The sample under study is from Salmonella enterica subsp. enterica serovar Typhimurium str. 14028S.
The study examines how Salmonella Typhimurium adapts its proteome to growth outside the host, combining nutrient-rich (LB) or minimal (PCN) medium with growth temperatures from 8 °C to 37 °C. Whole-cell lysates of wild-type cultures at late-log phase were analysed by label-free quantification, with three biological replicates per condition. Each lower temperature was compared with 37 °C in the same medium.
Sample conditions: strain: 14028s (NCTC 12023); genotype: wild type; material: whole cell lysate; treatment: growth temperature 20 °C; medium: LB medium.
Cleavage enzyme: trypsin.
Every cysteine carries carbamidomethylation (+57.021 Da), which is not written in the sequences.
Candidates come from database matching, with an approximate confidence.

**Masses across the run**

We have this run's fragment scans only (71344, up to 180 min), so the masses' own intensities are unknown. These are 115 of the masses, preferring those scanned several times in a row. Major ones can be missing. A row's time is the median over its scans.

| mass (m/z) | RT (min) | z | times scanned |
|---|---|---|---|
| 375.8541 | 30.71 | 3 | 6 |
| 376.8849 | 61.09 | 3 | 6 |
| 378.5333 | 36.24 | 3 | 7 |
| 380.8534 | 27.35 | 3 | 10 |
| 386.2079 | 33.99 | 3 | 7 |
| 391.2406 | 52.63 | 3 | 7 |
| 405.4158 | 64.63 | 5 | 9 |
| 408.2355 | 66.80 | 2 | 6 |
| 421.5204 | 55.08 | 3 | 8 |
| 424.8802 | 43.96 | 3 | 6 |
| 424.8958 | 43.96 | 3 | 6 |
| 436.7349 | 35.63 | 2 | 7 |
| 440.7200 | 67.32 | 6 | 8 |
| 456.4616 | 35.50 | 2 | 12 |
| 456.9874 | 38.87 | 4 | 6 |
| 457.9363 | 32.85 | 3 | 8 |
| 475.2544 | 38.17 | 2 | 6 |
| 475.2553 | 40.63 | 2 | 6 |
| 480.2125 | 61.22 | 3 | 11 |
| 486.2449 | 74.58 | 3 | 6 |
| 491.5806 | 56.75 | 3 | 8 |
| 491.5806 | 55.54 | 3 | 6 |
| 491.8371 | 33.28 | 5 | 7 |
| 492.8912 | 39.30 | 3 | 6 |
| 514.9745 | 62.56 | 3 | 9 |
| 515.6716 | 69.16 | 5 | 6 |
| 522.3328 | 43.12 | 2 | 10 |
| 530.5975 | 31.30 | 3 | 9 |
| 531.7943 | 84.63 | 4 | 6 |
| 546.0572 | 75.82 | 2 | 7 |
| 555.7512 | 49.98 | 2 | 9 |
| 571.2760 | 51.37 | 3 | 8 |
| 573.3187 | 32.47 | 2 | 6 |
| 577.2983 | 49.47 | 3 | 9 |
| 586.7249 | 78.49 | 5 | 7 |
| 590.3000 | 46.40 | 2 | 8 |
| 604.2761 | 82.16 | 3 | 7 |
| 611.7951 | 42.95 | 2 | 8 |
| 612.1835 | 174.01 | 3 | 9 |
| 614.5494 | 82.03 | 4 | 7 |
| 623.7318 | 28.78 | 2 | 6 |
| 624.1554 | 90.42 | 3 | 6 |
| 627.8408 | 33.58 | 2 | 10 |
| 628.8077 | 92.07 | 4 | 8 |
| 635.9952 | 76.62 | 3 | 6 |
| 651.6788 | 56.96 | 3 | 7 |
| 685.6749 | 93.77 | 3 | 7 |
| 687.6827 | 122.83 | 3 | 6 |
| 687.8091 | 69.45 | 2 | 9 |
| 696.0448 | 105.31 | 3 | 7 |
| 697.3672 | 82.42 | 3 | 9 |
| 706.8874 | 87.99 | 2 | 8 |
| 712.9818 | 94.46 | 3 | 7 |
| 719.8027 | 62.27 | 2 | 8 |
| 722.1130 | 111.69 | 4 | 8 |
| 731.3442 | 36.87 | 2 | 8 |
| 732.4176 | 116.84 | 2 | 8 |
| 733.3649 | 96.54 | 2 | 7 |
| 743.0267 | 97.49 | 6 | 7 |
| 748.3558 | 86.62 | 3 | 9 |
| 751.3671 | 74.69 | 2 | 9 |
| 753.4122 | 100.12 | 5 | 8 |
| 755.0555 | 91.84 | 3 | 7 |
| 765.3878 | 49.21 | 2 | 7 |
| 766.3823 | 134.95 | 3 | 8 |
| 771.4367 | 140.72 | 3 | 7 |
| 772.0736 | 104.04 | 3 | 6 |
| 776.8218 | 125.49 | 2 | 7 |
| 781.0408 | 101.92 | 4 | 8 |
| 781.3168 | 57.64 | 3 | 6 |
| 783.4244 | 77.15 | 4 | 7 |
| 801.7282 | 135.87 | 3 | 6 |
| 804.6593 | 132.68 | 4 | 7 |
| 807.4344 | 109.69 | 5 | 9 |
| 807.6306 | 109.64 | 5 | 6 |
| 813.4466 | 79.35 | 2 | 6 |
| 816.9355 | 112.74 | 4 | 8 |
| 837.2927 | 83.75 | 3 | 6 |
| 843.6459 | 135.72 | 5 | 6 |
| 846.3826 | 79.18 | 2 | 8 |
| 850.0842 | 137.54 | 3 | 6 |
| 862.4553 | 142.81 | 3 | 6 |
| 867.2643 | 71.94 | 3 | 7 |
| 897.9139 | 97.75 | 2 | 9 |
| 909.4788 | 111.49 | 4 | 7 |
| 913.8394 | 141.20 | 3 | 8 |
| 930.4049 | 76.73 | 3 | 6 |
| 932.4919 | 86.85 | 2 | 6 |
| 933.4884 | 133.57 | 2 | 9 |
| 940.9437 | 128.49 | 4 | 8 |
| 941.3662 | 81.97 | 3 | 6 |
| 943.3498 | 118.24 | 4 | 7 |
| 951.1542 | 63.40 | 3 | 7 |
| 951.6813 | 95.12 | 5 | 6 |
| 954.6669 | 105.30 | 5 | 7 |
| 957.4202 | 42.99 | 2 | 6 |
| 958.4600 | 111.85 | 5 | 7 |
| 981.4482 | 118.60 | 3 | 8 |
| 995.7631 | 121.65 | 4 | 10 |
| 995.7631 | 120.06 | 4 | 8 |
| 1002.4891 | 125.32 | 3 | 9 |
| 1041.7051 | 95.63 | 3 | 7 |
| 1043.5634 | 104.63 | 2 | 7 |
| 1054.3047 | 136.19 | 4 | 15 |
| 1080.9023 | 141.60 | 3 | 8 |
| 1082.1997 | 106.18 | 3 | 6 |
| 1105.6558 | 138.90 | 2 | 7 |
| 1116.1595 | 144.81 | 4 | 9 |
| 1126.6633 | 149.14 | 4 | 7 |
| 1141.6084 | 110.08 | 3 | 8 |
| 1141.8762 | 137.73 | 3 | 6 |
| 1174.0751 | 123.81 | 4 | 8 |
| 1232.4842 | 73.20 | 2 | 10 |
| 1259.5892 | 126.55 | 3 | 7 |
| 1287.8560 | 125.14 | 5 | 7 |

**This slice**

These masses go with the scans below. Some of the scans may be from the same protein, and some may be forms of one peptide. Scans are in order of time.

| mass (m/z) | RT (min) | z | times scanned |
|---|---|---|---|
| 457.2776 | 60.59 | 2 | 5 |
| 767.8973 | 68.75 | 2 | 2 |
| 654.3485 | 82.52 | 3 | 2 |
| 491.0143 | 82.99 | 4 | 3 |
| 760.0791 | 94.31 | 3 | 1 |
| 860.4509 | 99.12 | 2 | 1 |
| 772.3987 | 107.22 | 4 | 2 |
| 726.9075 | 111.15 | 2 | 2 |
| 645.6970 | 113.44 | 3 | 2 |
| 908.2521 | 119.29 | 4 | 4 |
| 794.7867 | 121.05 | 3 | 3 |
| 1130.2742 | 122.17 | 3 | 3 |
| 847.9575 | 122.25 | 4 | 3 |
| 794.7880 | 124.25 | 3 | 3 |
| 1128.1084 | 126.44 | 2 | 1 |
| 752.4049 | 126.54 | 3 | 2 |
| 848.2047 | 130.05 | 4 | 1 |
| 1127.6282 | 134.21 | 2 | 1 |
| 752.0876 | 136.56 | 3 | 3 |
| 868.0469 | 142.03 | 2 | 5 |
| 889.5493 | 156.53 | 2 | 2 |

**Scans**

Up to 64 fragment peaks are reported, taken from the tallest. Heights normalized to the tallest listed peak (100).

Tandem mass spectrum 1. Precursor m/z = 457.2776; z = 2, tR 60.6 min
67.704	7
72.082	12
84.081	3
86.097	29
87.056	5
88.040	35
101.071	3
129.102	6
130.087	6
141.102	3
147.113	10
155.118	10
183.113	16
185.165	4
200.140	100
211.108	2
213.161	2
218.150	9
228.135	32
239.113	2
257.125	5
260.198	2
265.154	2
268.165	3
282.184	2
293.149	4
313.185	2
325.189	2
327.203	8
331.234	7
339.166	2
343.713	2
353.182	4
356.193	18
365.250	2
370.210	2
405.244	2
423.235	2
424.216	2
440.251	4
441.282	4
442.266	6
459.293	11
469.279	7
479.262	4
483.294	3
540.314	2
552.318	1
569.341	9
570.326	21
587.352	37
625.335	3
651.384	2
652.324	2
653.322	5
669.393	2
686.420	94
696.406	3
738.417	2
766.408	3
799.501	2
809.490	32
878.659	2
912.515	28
What it could be:
1) NLVQQIAK (prob. 0.99)
Matched peaks: {"200.140": "a2", "686.420": "y6", "587.352": "y5", "228.135": "b2", "86.097": "Imm-L/I", "570.326": "y5-NH3", "356.193": "internal VQQ", "72.082": "Imm-V", "459.293": "y4", "147.113": "y1", "218.150": "y2", "327.203": "b3", "331.234": "y3", "469.279": "internal LVQQ", "129.102": "y1-H2O", "130.087": "y1-NH3", "442.266": "y4-NH3", "257.125": "internal QQ", "87.056": "a1", "185.165": "internal LV-CO", "441.282": "y4-H2O", "84.081": "Imm-K-NH3", "696.406": "b6", "101.071": "Imm-Q", "213.161": "internal LV", "799.501": "y7", "343.713": "y6^2", "669.393": "y6-NH3", "211.108": "b2-NH3", "370.210": "internal QQI", "313.185": "internal QIA"}

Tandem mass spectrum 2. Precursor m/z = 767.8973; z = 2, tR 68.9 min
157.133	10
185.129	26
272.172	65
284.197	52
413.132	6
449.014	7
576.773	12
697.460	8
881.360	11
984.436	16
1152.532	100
What it could be:
1) AIVVPAEENQPDPR (prob. 0.90)
Matched peaks: {"1152.532": "y10", "272.172": "y2", "284.197": "b3", "185.129": "b2", "984.436": "y8", "576.773": "y10^2", "157.133": "a2"}

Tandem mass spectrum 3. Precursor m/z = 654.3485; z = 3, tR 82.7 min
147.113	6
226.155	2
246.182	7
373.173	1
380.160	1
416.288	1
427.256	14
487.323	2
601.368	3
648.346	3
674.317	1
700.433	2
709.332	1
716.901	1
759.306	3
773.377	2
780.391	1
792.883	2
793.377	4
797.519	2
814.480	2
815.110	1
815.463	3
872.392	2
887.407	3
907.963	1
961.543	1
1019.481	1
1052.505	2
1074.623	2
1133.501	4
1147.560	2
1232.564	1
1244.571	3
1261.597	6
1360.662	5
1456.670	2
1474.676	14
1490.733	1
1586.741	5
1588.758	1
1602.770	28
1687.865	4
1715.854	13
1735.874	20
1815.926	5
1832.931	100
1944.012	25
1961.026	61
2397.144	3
What it could be:
1) KPGMDRSDLFNVNAGIVK (prob. 0.99)
Matched peaks: {"1832.931": "y17", "1961.026": "precursor", "1602.770": "b15", "1735.874": "y16", "1715.854": "b16", "246.182": "y2", "147.113": "y1", "1261.597": "b11", "1815.926": "y17-NH3", "1360.662": "b12", "793.377": "b15-NH3^2", "1687.865": "a16", "887.407": "b8", "601.368": "y6", "648.346": "precursor-H2O^3", "1244.571": "b11-NH3", "1147.560": "b10", "814.480": "y8", "226.155": "b2", "773.377": "b14^2", "1074.623": "y10", "792.883": "b15-H2O^2", "700.433": "y7", "487.323": "y5", "907.963": "b17^2", "416.288": "y4", "716.901": "y13^2", "961.543": "y9"}

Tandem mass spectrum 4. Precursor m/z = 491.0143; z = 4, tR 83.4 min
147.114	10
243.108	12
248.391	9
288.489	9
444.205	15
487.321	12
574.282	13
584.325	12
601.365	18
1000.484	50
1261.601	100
Same neutral mass as scan 3, in a different charge state. Shared peaks include scan 3's b11, y1, y5 and y6.
What it could be:
1) KPGMDRSDLFNVNAGIVK (prob. 0.90)
Matched peaks: {"1261.601": "b11", "1000.484": "b9", "601.365": "y6", "444.205": "b8^2", "574.282": "b10^2", "243.108": "internal NAG", "487.321": "y5", "147.114": "y1"}

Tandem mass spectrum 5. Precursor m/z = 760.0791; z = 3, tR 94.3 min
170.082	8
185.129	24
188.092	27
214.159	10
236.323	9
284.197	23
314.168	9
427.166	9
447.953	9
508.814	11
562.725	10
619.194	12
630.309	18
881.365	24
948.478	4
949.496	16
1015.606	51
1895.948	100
Against scan 2, the neutral mass is about 743.44 Da heavier. Recurring here: that scan's b2 and b3. Moved by the same mass, divided by the ion's charge: scan 2's y2 to 1015.606 (y9 here), y10 to 1895.948 (y17 here), y10^2 to 948.478 (y17^2 here).
What it could be:
1) AIVVPAEENQPDPRFALANVK (prob. 0.60)
Matched peaks: {"1895.948": "y17", "1015.606": "y9", "185.129": "b2", "284.197": "b3", "948.478": "y17^2"}

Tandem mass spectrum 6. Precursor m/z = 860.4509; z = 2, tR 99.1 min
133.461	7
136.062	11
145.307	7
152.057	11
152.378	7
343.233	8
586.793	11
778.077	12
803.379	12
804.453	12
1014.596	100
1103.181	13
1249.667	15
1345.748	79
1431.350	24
What it could be:
1) TGSEPSFPIQTLSVTR (prob. 0.60)
Matched peaks: {"1014.596": "y9", "1345.748": "y12", "804.453": "y7"}

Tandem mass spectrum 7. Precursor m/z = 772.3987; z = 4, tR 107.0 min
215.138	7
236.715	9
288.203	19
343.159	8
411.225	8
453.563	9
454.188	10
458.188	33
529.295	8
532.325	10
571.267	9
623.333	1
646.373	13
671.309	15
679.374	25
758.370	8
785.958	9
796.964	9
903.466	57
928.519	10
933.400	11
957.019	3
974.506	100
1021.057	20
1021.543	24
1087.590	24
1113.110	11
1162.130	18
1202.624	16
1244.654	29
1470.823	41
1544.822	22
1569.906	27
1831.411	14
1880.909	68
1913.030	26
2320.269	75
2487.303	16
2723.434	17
What it could be:
1) GFSGEDATPALEGADVVLISAGVARKPGMDR (prob. 0.60)
Matched peaks: {"1470.823": "y14", "1244.654": "y12", "1569.906": "y15", "679.374": "y13^2", "1021.057": "y20^2", "933.400": "b10", "1113.110": "y22^2"}
Likely co-fragmented peptide: DLNDLAEQNMILR, 2+, precursor 772.89. Ions: y2 288.203, b4 458.188, y5 646.373, y8 974.506, y9 1087.590, y10 1202.624

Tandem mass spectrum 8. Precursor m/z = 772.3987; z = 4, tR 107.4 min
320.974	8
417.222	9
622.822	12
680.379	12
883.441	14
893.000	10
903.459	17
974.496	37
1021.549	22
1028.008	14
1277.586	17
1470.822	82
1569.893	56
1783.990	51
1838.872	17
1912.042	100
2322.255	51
What it could be:
1) GFSGEDATPALEGADVVLISAGVARKPGMDR (prob. 0.60)
Matched peaks: {"1912.042": "y19", "1470.822": "y14", "1569.893": "y15", "1783.990": "y17", "2322.255": "y23", "622.822": "y12^2"}

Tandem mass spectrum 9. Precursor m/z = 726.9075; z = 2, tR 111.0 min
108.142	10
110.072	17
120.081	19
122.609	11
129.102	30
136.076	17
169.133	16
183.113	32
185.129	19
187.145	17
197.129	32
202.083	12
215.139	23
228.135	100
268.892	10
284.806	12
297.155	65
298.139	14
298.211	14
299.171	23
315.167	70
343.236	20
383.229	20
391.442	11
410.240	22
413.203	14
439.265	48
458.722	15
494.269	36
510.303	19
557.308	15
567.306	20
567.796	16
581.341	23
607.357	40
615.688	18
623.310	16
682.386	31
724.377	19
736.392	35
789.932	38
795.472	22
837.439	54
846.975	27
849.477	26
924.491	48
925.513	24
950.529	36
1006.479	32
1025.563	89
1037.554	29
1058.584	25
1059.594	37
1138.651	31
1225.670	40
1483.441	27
What it could be:
1) LNSLTELTAAHLLG (prob. 0.99)
Matched peaks: {"228.135": "b2", "1025.563": "y10", "315.167": "b3", "297.155": "b3-H2O", "439.265": "y4", "1225.670": "y12", "197.129": "internal LT-H2O", "682.386": "y7", "1138.651": "y11", "215.139": "internal LT", "581.341": "y6", "795.472": "y8", "410.240": "b4-H2O", "567.306": "b11-H2O^2", "510.303": "y5", "110.072": "Imm-H", "187.145": "internal LT-CO", "567.796": "b11-NH3^2", "298.139": "b3-NH3", "202.083": "internal NS"}

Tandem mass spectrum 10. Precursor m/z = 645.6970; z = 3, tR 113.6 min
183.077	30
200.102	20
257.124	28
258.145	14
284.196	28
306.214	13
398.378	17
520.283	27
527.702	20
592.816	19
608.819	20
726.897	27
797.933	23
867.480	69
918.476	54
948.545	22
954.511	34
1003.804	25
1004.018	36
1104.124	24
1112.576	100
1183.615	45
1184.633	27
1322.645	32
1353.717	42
What it could be:
1) AQGLLVGLASASPLHMLEK (prob. 0.99)
Matched peaks: {"1112.576": "y10", "867.480": "y7", "1183.615": "y11", "1353.717": "y13", "954.511": "y8", "183.077": "b2-NH3", "257.124": "b3", "284.196": "internal GLL", "520.283": "y4", "726.897": "y14^2", "200.102": "b2", "258.145": "y2-H2O"}

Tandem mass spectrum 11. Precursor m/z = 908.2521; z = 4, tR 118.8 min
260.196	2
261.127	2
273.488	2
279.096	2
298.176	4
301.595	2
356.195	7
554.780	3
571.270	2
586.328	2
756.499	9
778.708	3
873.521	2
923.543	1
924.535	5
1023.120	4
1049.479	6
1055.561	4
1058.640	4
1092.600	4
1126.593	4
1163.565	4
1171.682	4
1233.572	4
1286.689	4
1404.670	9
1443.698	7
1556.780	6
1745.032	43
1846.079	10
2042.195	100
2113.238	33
What it could be:
1) NQLPSGSELSLYDIAPVTPGVAVDLSHIPTAVKIK (prob. 0.90)
Matched peaks: {"2042.195": "y20", "1745.032": "y17", "2113.238": "y21", "1846.079": "y18", "756.499": "y7", "1404.670": "b13", "356.195": "b3", "298.176": "internal LPS", "571.270": "internal PSGSEL", "279.096": "internal YD", "260.196": "y2", "923.543": "y18^2"}

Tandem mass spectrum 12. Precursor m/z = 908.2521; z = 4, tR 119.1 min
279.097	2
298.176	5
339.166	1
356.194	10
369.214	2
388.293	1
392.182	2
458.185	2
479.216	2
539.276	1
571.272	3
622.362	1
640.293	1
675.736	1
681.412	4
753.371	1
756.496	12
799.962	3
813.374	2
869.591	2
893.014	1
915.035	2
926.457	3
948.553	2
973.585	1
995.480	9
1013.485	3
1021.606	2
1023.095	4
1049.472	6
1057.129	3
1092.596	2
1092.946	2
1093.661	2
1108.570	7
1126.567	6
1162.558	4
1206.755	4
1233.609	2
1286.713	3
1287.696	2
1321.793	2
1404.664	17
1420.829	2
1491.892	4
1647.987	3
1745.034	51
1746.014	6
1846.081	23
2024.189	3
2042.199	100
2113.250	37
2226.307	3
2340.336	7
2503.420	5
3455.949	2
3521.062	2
Same precursor as scan 11 and at about the same time. Shared peaks include scan 11's b3, b13, y7, y17, y18, y20 and y21.
What it could be:
1) NQLPSGSELSLYDIAPVTPGVAVDLSHIPTAVKIK (prob. 0.99)
Matched peaks: {"2042.199": "y20", "1745.034": "y17", "2113.250": "y21", "1846.081": "y18", "1404.664": "b13", "756.496": "y7", "356.194": "b3", "995.480": "b10-H2O", "1108.570": "b11-H2O", "1126.567": "b11", "298.176": "internal LPS", "1491.892": "y14", "1206.755": "y11", "681.412": "y20^3", "2226.307": "y22", "2024.189": "y20-H2O", "1013.485": "b10", "1057.129": "y21^2", "926.457": "b9", "1647.987": "y16", "571.272": "internal PSGSEL", "813.374": "b8", "1321.793": "y12", "392.182": "internal LYD", "1093.661": "y10", "479.216": "internal SLYD", "869.591": "y8", "458.185": "internal PSGSE", "369.214": "internal APVT", "279.097": "internal YD", "915.035": "y18-NH3^2", "1021.606": "y20^2", "388.293": "y3", "339.166": "b3-NH3"}

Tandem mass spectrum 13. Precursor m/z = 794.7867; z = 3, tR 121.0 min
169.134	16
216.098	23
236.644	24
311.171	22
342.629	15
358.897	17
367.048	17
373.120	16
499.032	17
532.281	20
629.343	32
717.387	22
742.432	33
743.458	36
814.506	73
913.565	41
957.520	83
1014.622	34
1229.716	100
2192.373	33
What it could be:
1) KACVGIITNPVNTTVAIAAEVLK (prob. 0.90)
Matched peaks: {"1229.716": "y12", "957.520": "b9", "814.506": "y8", "913.565": "y9", "743.458": "y7", "1014.622": "y10", "742.432": "b7", "629.343": "b6", "216.098": "internal TN", "311.171": "internal NPV"}

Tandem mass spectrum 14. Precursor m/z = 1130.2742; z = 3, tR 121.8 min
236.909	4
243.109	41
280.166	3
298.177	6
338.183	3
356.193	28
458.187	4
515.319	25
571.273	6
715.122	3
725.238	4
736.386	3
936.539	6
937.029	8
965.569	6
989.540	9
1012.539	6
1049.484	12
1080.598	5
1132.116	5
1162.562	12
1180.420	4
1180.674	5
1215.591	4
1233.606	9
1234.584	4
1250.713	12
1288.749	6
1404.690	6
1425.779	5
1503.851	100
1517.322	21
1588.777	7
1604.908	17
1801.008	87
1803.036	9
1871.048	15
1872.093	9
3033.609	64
Relative to scan 11, the neutral mass is about 241.18 Da lighter. Shared peaks include that scan's b3 and b13. Shifted by that mass: scan 11's y7 to 515.319 (y5 here), y17 to 1503.851 (y15 here), y18 to 1604.908 (y16 here), y20 to 1801.008 (y18 here), y21 to 1872.093 (y19 here).
What it could be:
1) NQLPSGSELSLYDIAPVTPGVAVDLSHIPTAVK (prob. 0.90)
Matched peaks: {"1503.851": "y15", "1801.008": "y18", "3033.609": "y30", "243.109": "b2", "356.193": "b3", "515.319": "y5", "1517.322": "y30^2", "1604.908": "y16", "1250.713": "y12", "1872.093": "y19", "1588.777": "b15", "298.177": "internal LPS", "965.569": "y9", "936.539": "y19^2", "571.273": "internal PSGSEL", "1404.690": "b13", "1080.598": "y10", "1132.116": "y22^2", "458.187": "internal PSGSE", "338.183": "b3-H2O", "280.166": "internal LPS-H2O"}

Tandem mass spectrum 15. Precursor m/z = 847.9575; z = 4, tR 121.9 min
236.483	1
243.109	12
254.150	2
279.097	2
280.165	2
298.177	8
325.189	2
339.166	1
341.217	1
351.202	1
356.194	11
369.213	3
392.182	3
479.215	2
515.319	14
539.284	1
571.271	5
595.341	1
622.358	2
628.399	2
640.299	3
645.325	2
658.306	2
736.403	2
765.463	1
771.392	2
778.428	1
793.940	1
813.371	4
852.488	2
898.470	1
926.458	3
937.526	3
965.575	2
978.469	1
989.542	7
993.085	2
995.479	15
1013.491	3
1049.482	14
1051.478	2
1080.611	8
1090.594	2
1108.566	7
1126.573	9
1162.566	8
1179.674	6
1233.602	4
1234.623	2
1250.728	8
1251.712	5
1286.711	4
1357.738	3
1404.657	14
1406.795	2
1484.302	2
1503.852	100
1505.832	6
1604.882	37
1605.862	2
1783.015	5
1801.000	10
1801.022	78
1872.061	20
Same neutral mass as scan 14, in a different charge state and at about the same time. Recurring here: scan 14's y5, y9, y10, y12, y15, y16, y18 and y19.
What it could be:
1) NQLPSGSELSLYDIAPVTPGVAVDLSHIPTAVK (prob. 0.99)
Matched peaks: {"1503.852": "y15", "1801.022": "y18", "1604.882": "y16", "1872.061": "y19", "995.479": "b10-H2O", "1404.657": "b13", "515.319": "y5", "243.109": "b2", "356.194": "b3", "1126.573": "b11", "298.177": "internal LPS", "1250.728": "y12", "1080.611": "y10", "1108.566": "b11-H2O", "1179.674": "y11", "1783.015": "y18-H2O", "571.271": "internal PSGSEL", "813.371": "b8", "1013.491": "b10", "392.182": "internal LYD", "926.458": "b9", "369.213": "internal APVT", "965.575": "y9", "479.215": "internal SLYD", "254.150": "internal PGV", "279.097": "internal YD", "993.085": "y20^2", "325.189": "internal PGVA", "628.399": "y6", "852.488": "y8", "280.165": "internal LPS-H2O", "1406.795": "y14", "339.166": "b3-NH3", "793.940": "y16-H2O^2", "765.463": "y7", "539.284": "internal PGVAVD"}

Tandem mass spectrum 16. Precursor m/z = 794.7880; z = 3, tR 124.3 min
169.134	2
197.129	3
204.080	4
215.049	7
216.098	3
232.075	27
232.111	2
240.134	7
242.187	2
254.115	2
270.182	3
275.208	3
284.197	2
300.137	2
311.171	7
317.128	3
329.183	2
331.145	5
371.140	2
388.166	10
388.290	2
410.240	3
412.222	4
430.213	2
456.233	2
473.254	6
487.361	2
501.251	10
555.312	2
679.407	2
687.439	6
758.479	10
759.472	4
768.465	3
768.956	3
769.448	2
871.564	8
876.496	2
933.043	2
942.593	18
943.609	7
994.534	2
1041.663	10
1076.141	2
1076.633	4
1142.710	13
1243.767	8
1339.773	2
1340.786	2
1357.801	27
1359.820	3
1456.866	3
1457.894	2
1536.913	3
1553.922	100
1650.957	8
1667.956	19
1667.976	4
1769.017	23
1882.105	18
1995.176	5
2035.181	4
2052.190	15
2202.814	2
What it could be:
1) ACVGIITNPVNTTVAIAAEVLKK (prob. 0.99)
Matched peaks: {"1553.922": "y15", "232.075": "b2", "1357.801": "y13", "1769.017": "y17", "942.593": "y9", "1882.105": "y18", "2052.190": "y20", "1142.710": "y11", "388.166": "b4", "1041.663": "y10", "501.251": "b5", "758.479": "y7", "1243.767": "y12", "871.564": "y8", "1650.957": "y16-NH3", "311.171": "internal NPV", "687.439": "y6", "473.254": "a5", "1995.176": "y19", "331.145": "b3", "2035.181": "y20-NH3", "204.080": "a2", "412.222": "internal TNPV", "1667.976": "y16", "270.182": "internal VGI", "216.098": "internal TN", "768.956": "y15-NH3^2", "1456.866": "y14", "317.128": "internal CVG", "197.129": "internal PV", "275.208": "y2", "768.465": "y15-H2O^2", "1536.913": "y15-NH3", "1340.786": "y13-NH3", "876.496": "y17-NH3^2", "487.361": "y4", "1076.141": "y21^2", "329.183": "internal ITN", "242.187": "internal LK", "679.407": "y13^2", "430.213": "internal CVGI", "1339.773": "y13-H2O", "284.197": "internal GII", "933.043": "y18-NH3^2", "388.290": "y3", "169.134": "internal PV-CO"}

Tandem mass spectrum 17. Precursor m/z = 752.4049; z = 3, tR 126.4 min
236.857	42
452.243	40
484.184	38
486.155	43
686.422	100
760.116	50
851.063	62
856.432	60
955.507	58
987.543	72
What it could be:
1) LGVDPLTCVALEDSVNGLIAAK (prob. 0.60)
Matched peaks: {"686.422": "y7", "987.543": "y10", "856.432": "b8", "955.507": "b9"}

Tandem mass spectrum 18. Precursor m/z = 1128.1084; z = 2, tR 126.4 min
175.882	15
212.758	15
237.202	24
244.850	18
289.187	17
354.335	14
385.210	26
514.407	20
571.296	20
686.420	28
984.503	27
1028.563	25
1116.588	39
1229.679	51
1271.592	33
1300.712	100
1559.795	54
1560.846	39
What it could be:
1) LGVDPLTCVALEDSVNGLIAAK (prob. 0.90)
Matched peaks: {"1300.712": "y13", "1559.795": "y15", "1229.679": "y12", "1116.588": "y11", "686.420": "y7", "984.503": "y19-H2O^2", "385.210": "b4", "289.187": "y3"}

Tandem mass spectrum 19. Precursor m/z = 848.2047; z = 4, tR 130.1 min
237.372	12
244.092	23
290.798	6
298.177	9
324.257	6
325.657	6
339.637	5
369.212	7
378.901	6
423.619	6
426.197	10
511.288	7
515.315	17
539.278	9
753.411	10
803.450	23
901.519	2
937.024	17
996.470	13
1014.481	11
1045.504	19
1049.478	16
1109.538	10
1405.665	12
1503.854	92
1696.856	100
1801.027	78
What it could be:
1) N[+0.9840]QLPSGSELSLYDIAPVTPGVAVDLSHIPTAVK (prob. 0.45)
2) NQ[+0.9840]LPSGSELSLYDIAPVTPGVAVDLSHIPTAVK (prob. 0.10)
Matched peaks under the best match: {"1503.854": "y15", "1801.027": "y18", "244.092": "b2", "515.315": "y5", "996.470": "b10-H2O", "1405.665": "b13", "1014.481": "b10", "1109.538": "b11-H2O", "298.177": "internal LPS", "369.212": "internal APVT"}

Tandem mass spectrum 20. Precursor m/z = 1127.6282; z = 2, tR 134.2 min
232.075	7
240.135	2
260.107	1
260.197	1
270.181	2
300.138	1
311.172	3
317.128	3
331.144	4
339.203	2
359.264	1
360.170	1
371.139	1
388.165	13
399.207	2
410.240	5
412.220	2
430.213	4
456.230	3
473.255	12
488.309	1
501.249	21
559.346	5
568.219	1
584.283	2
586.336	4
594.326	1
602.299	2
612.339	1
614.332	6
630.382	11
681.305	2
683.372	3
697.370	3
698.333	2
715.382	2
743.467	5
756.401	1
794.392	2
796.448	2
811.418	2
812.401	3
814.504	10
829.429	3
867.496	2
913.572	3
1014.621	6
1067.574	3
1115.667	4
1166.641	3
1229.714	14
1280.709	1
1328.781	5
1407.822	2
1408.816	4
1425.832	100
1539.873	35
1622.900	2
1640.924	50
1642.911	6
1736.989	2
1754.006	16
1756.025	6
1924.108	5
Compared with scan 13, this peptide measures about 128.10 Da lighter. Shared peaks include scan 13's y7, y8, y9, y10 and y12. Moved by the same mass: scan 13's b6 to 501.249 (b5 here), b7 to 614.332 (b6 here), b9 to 829.429 (b8 here).
What it could be:
1) ACVGIITNPVNTTVAIAAEVLK (prob. 0.99)
Matched peaks: {"1425.832": "y14", "1640.924": "y16", "1539.873": "y15", "501.249": "b5", "1754.006": "y17", "1229.714": "y12", "388.165": "b4", "473.255": "a5", "630.382": "y6", "814.504": "y8", "232.075": "b2", "614.332": "b6", "1014.621": "y10", "1328.781": "y13", "743.467": "y7", "1924.108": "y19", "559.346": "y5", "1115.667": "y11", "430.213": "internal CVGI", "1408.816": "y14-NH3", "586.336": "a6", "331.144": "b3", "913.572": "y9", "829.429": "b8", "812.401": "b8-NH3", "317.128": "internal CVG", "697.370": "b7-H2O", "311.172": "internal NPV", "715.382": "b7", "1622.900": "y16-H2O", "811.418": "b8-H2O", "1407.822": "y14-H2O", "270.181": "internal VGI", "1736.989": "y17-NH3", "412.220": "internal TNPV", "488.309": "y4", "260.107": "internal CV", "612.339": "internal PVNTTV", "260.197": "y2", "359.264": "y3", "360.170": "a4"}

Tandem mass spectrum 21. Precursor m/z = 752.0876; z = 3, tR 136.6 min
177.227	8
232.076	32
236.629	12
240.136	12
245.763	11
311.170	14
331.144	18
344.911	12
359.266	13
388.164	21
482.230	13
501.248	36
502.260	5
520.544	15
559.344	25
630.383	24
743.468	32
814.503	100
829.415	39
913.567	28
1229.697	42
Same neutral mass as scan 20, at another charge, but 2 min later. Recurring here: scan 20's b8, y3, y5, y6, y7, y8, y9 and y12.
What it could be:
1) ACVGIITNPVNTTVAIAAEVLK (prob. 0.99)
Matched peaks: {"814.503": "y8", "1229.697": "y12", "829.415": "b8", "501.248": "b5", "232.076": "b2", "743.468": "y7", "913.567": "y9", "559.344": "y5", "630.383": "y6", "388.164": "b4", "331.144": "b3", "311.170": "internal NPV", "359.266": "y3"}

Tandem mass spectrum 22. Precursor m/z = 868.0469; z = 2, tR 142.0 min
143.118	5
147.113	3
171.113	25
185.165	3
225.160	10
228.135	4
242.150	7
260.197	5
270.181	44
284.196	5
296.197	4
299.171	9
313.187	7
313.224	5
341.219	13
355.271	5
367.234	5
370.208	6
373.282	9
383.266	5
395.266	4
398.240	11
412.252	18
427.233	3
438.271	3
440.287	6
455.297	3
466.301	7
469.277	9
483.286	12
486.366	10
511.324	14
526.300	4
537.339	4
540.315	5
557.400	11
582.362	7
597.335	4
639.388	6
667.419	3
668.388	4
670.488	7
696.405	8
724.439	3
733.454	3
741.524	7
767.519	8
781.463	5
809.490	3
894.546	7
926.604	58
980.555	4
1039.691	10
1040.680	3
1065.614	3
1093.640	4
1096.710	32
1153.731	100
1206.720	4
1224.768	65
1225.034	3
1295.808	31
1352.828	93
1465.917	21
What it could be:
1) VAVLGAAGGIGQALALLLK (prob. 0.99)
Matched peaks: {"1153.731": "y12", "1352.828": "y15", "1224.768": "y13", "926.604": "y9", "270.181": "b3", "1096.710": "y11", "1295.808": "y14", "171.113": "b2", "1465.917": "y16", "511.324": "b6", "341.219": "internal AVLG", "557.400": "y5", "1039.691": "y10", "486.366": "y4", "373.282": "y3", "299.171": "internal IGQ", "696.405": "b9", "741.524": "y7", "242.150": "internal LGA", "670.488": "y6", "313.187": "internal QAL", "582.362": "b7", "639.388": "b8", "440.287": "b5", "370.208": "internal IGQA", "260.197": "y2", "284.196": "internal AVL", "355.271": "y3-H2O", "383.266": "b4", "143.118": "a2", "228.135": "internal GGI", "455.297": "y9-NH3^2", "809.490": "b10", "733.454": "y16^2", "147.113": "y1", "1065.614": "b13"}

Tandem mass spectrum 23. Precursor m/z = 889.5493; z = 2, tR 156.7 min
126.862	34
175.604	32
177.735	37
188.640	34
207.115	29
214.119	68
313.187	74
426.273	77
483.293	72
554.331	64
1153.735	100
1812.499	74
What it could be:
1) [+43.0058]-VAVLGAAGGIGQALALLLK (prob. 0.40)
Matched peaks: {"1153.735": "y12", "426.273": "b4", "313.187": "b3", "483.293": "b5", "214.119": "b2", "554.331": "b6"}

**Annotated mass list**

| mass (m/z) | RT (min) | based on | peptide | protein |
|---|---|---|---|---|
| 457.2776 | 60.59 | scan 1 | NLVQQIAK | mdh |
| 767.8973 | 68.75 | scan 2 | AIVVPAEENQPDPR | yniC |
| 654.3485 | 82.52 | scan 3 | KPGMDRSDLFNVNAGIVK | mdh |
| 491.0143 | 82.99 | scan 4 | KPGMDRSDLFNVNAGIVK | mdh |
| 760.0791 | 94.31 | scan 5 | AIVVPAEENQPDPRFALANVK (uncertain) | yniC, if the peptide is right |
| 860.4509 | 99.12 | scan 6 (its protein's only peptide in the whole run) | TGSEPSFPIQTLSVTR (uncertain) | Chorismate mutase (A0A0F6B0I3), if the peptide is right (rests on one peptide) |
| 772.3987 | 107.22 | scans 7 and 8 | GFSGEDATPALEGADVVLISAGVARKPGMDR (uncertain) | mdh, if the peptide is right |
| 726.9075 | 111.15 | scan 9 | LNSLTELTAAHLLG | yniC |
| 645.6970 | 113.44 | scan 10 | AQGLLVGLASASPLHMLEK | yniC |
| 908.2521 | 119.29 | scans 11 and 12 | NQLPSGSELSLYDIAPVTPGVAVDLSHIPTAVKIK | mdh |
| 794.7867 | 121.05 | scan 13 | KACVGIITNPVNTTVAIAAEVLK | mdh |
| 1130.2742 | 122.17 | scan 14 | NQLPSGSELSLYDIAPVTPGVAVDLSHIPTAVK | mdh |
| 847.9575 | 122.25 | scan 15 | NQLPSGSELSLYDIAPVTPGVAVDLSHIPTAVK | mdh |
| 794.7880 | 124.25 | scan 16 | ACVGIITNPVNTTVAIAAEVLKK | mdh |
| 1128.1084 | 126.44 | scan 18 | LGVDPLTCVALEDSVNGLIAAK | yniC |
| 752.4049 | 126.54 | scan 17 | LGVDPLTCVALEDSVNGLIAAK (uncertain) | yniC, if the peptide is right |
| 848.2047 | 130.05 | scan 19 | N[+0.9840]QLPSGSELSLYDIAPVTPGVAVDLSHIPTAVK (only a guess) | mdh, if the peptide is right |
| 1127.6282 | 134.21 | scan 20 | ACVGIITNPVNTTVAIAAEVLK | mdh |
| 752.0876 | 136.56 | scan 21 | ACVGIITNPVNTTVAIAAEVLK | mdh |
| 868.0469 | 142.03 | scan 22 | VAVLGAAGGIGQALALLLK | mdh |
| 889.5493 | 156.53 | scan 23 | [+43.0058]-VAVLGAAGGIGQALALLLK (only a guess) | mdh, if the peptide is right |

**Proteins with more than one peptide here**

- Scans 1, 3, 4, 11, 12, 13, 14, 15, 16, 20, 21 and 22: 8 peptides of Malate dehydrogenase (mdh, P25077). These scans cover residues 3-56, 82-107 and 111-134 of its 312 residues. Scans 7, 8, 19 and 23 may belong here too.
- Scans 2, 9, 10 and 18: 4 peptides of Hexitol phosphatase B (yniC, A0A0F6B0Q8). These scans cover residues 106-124, 161-182, 188-201 and 209-222 of its 222 residues. Scans 5 and 17 may belong here too.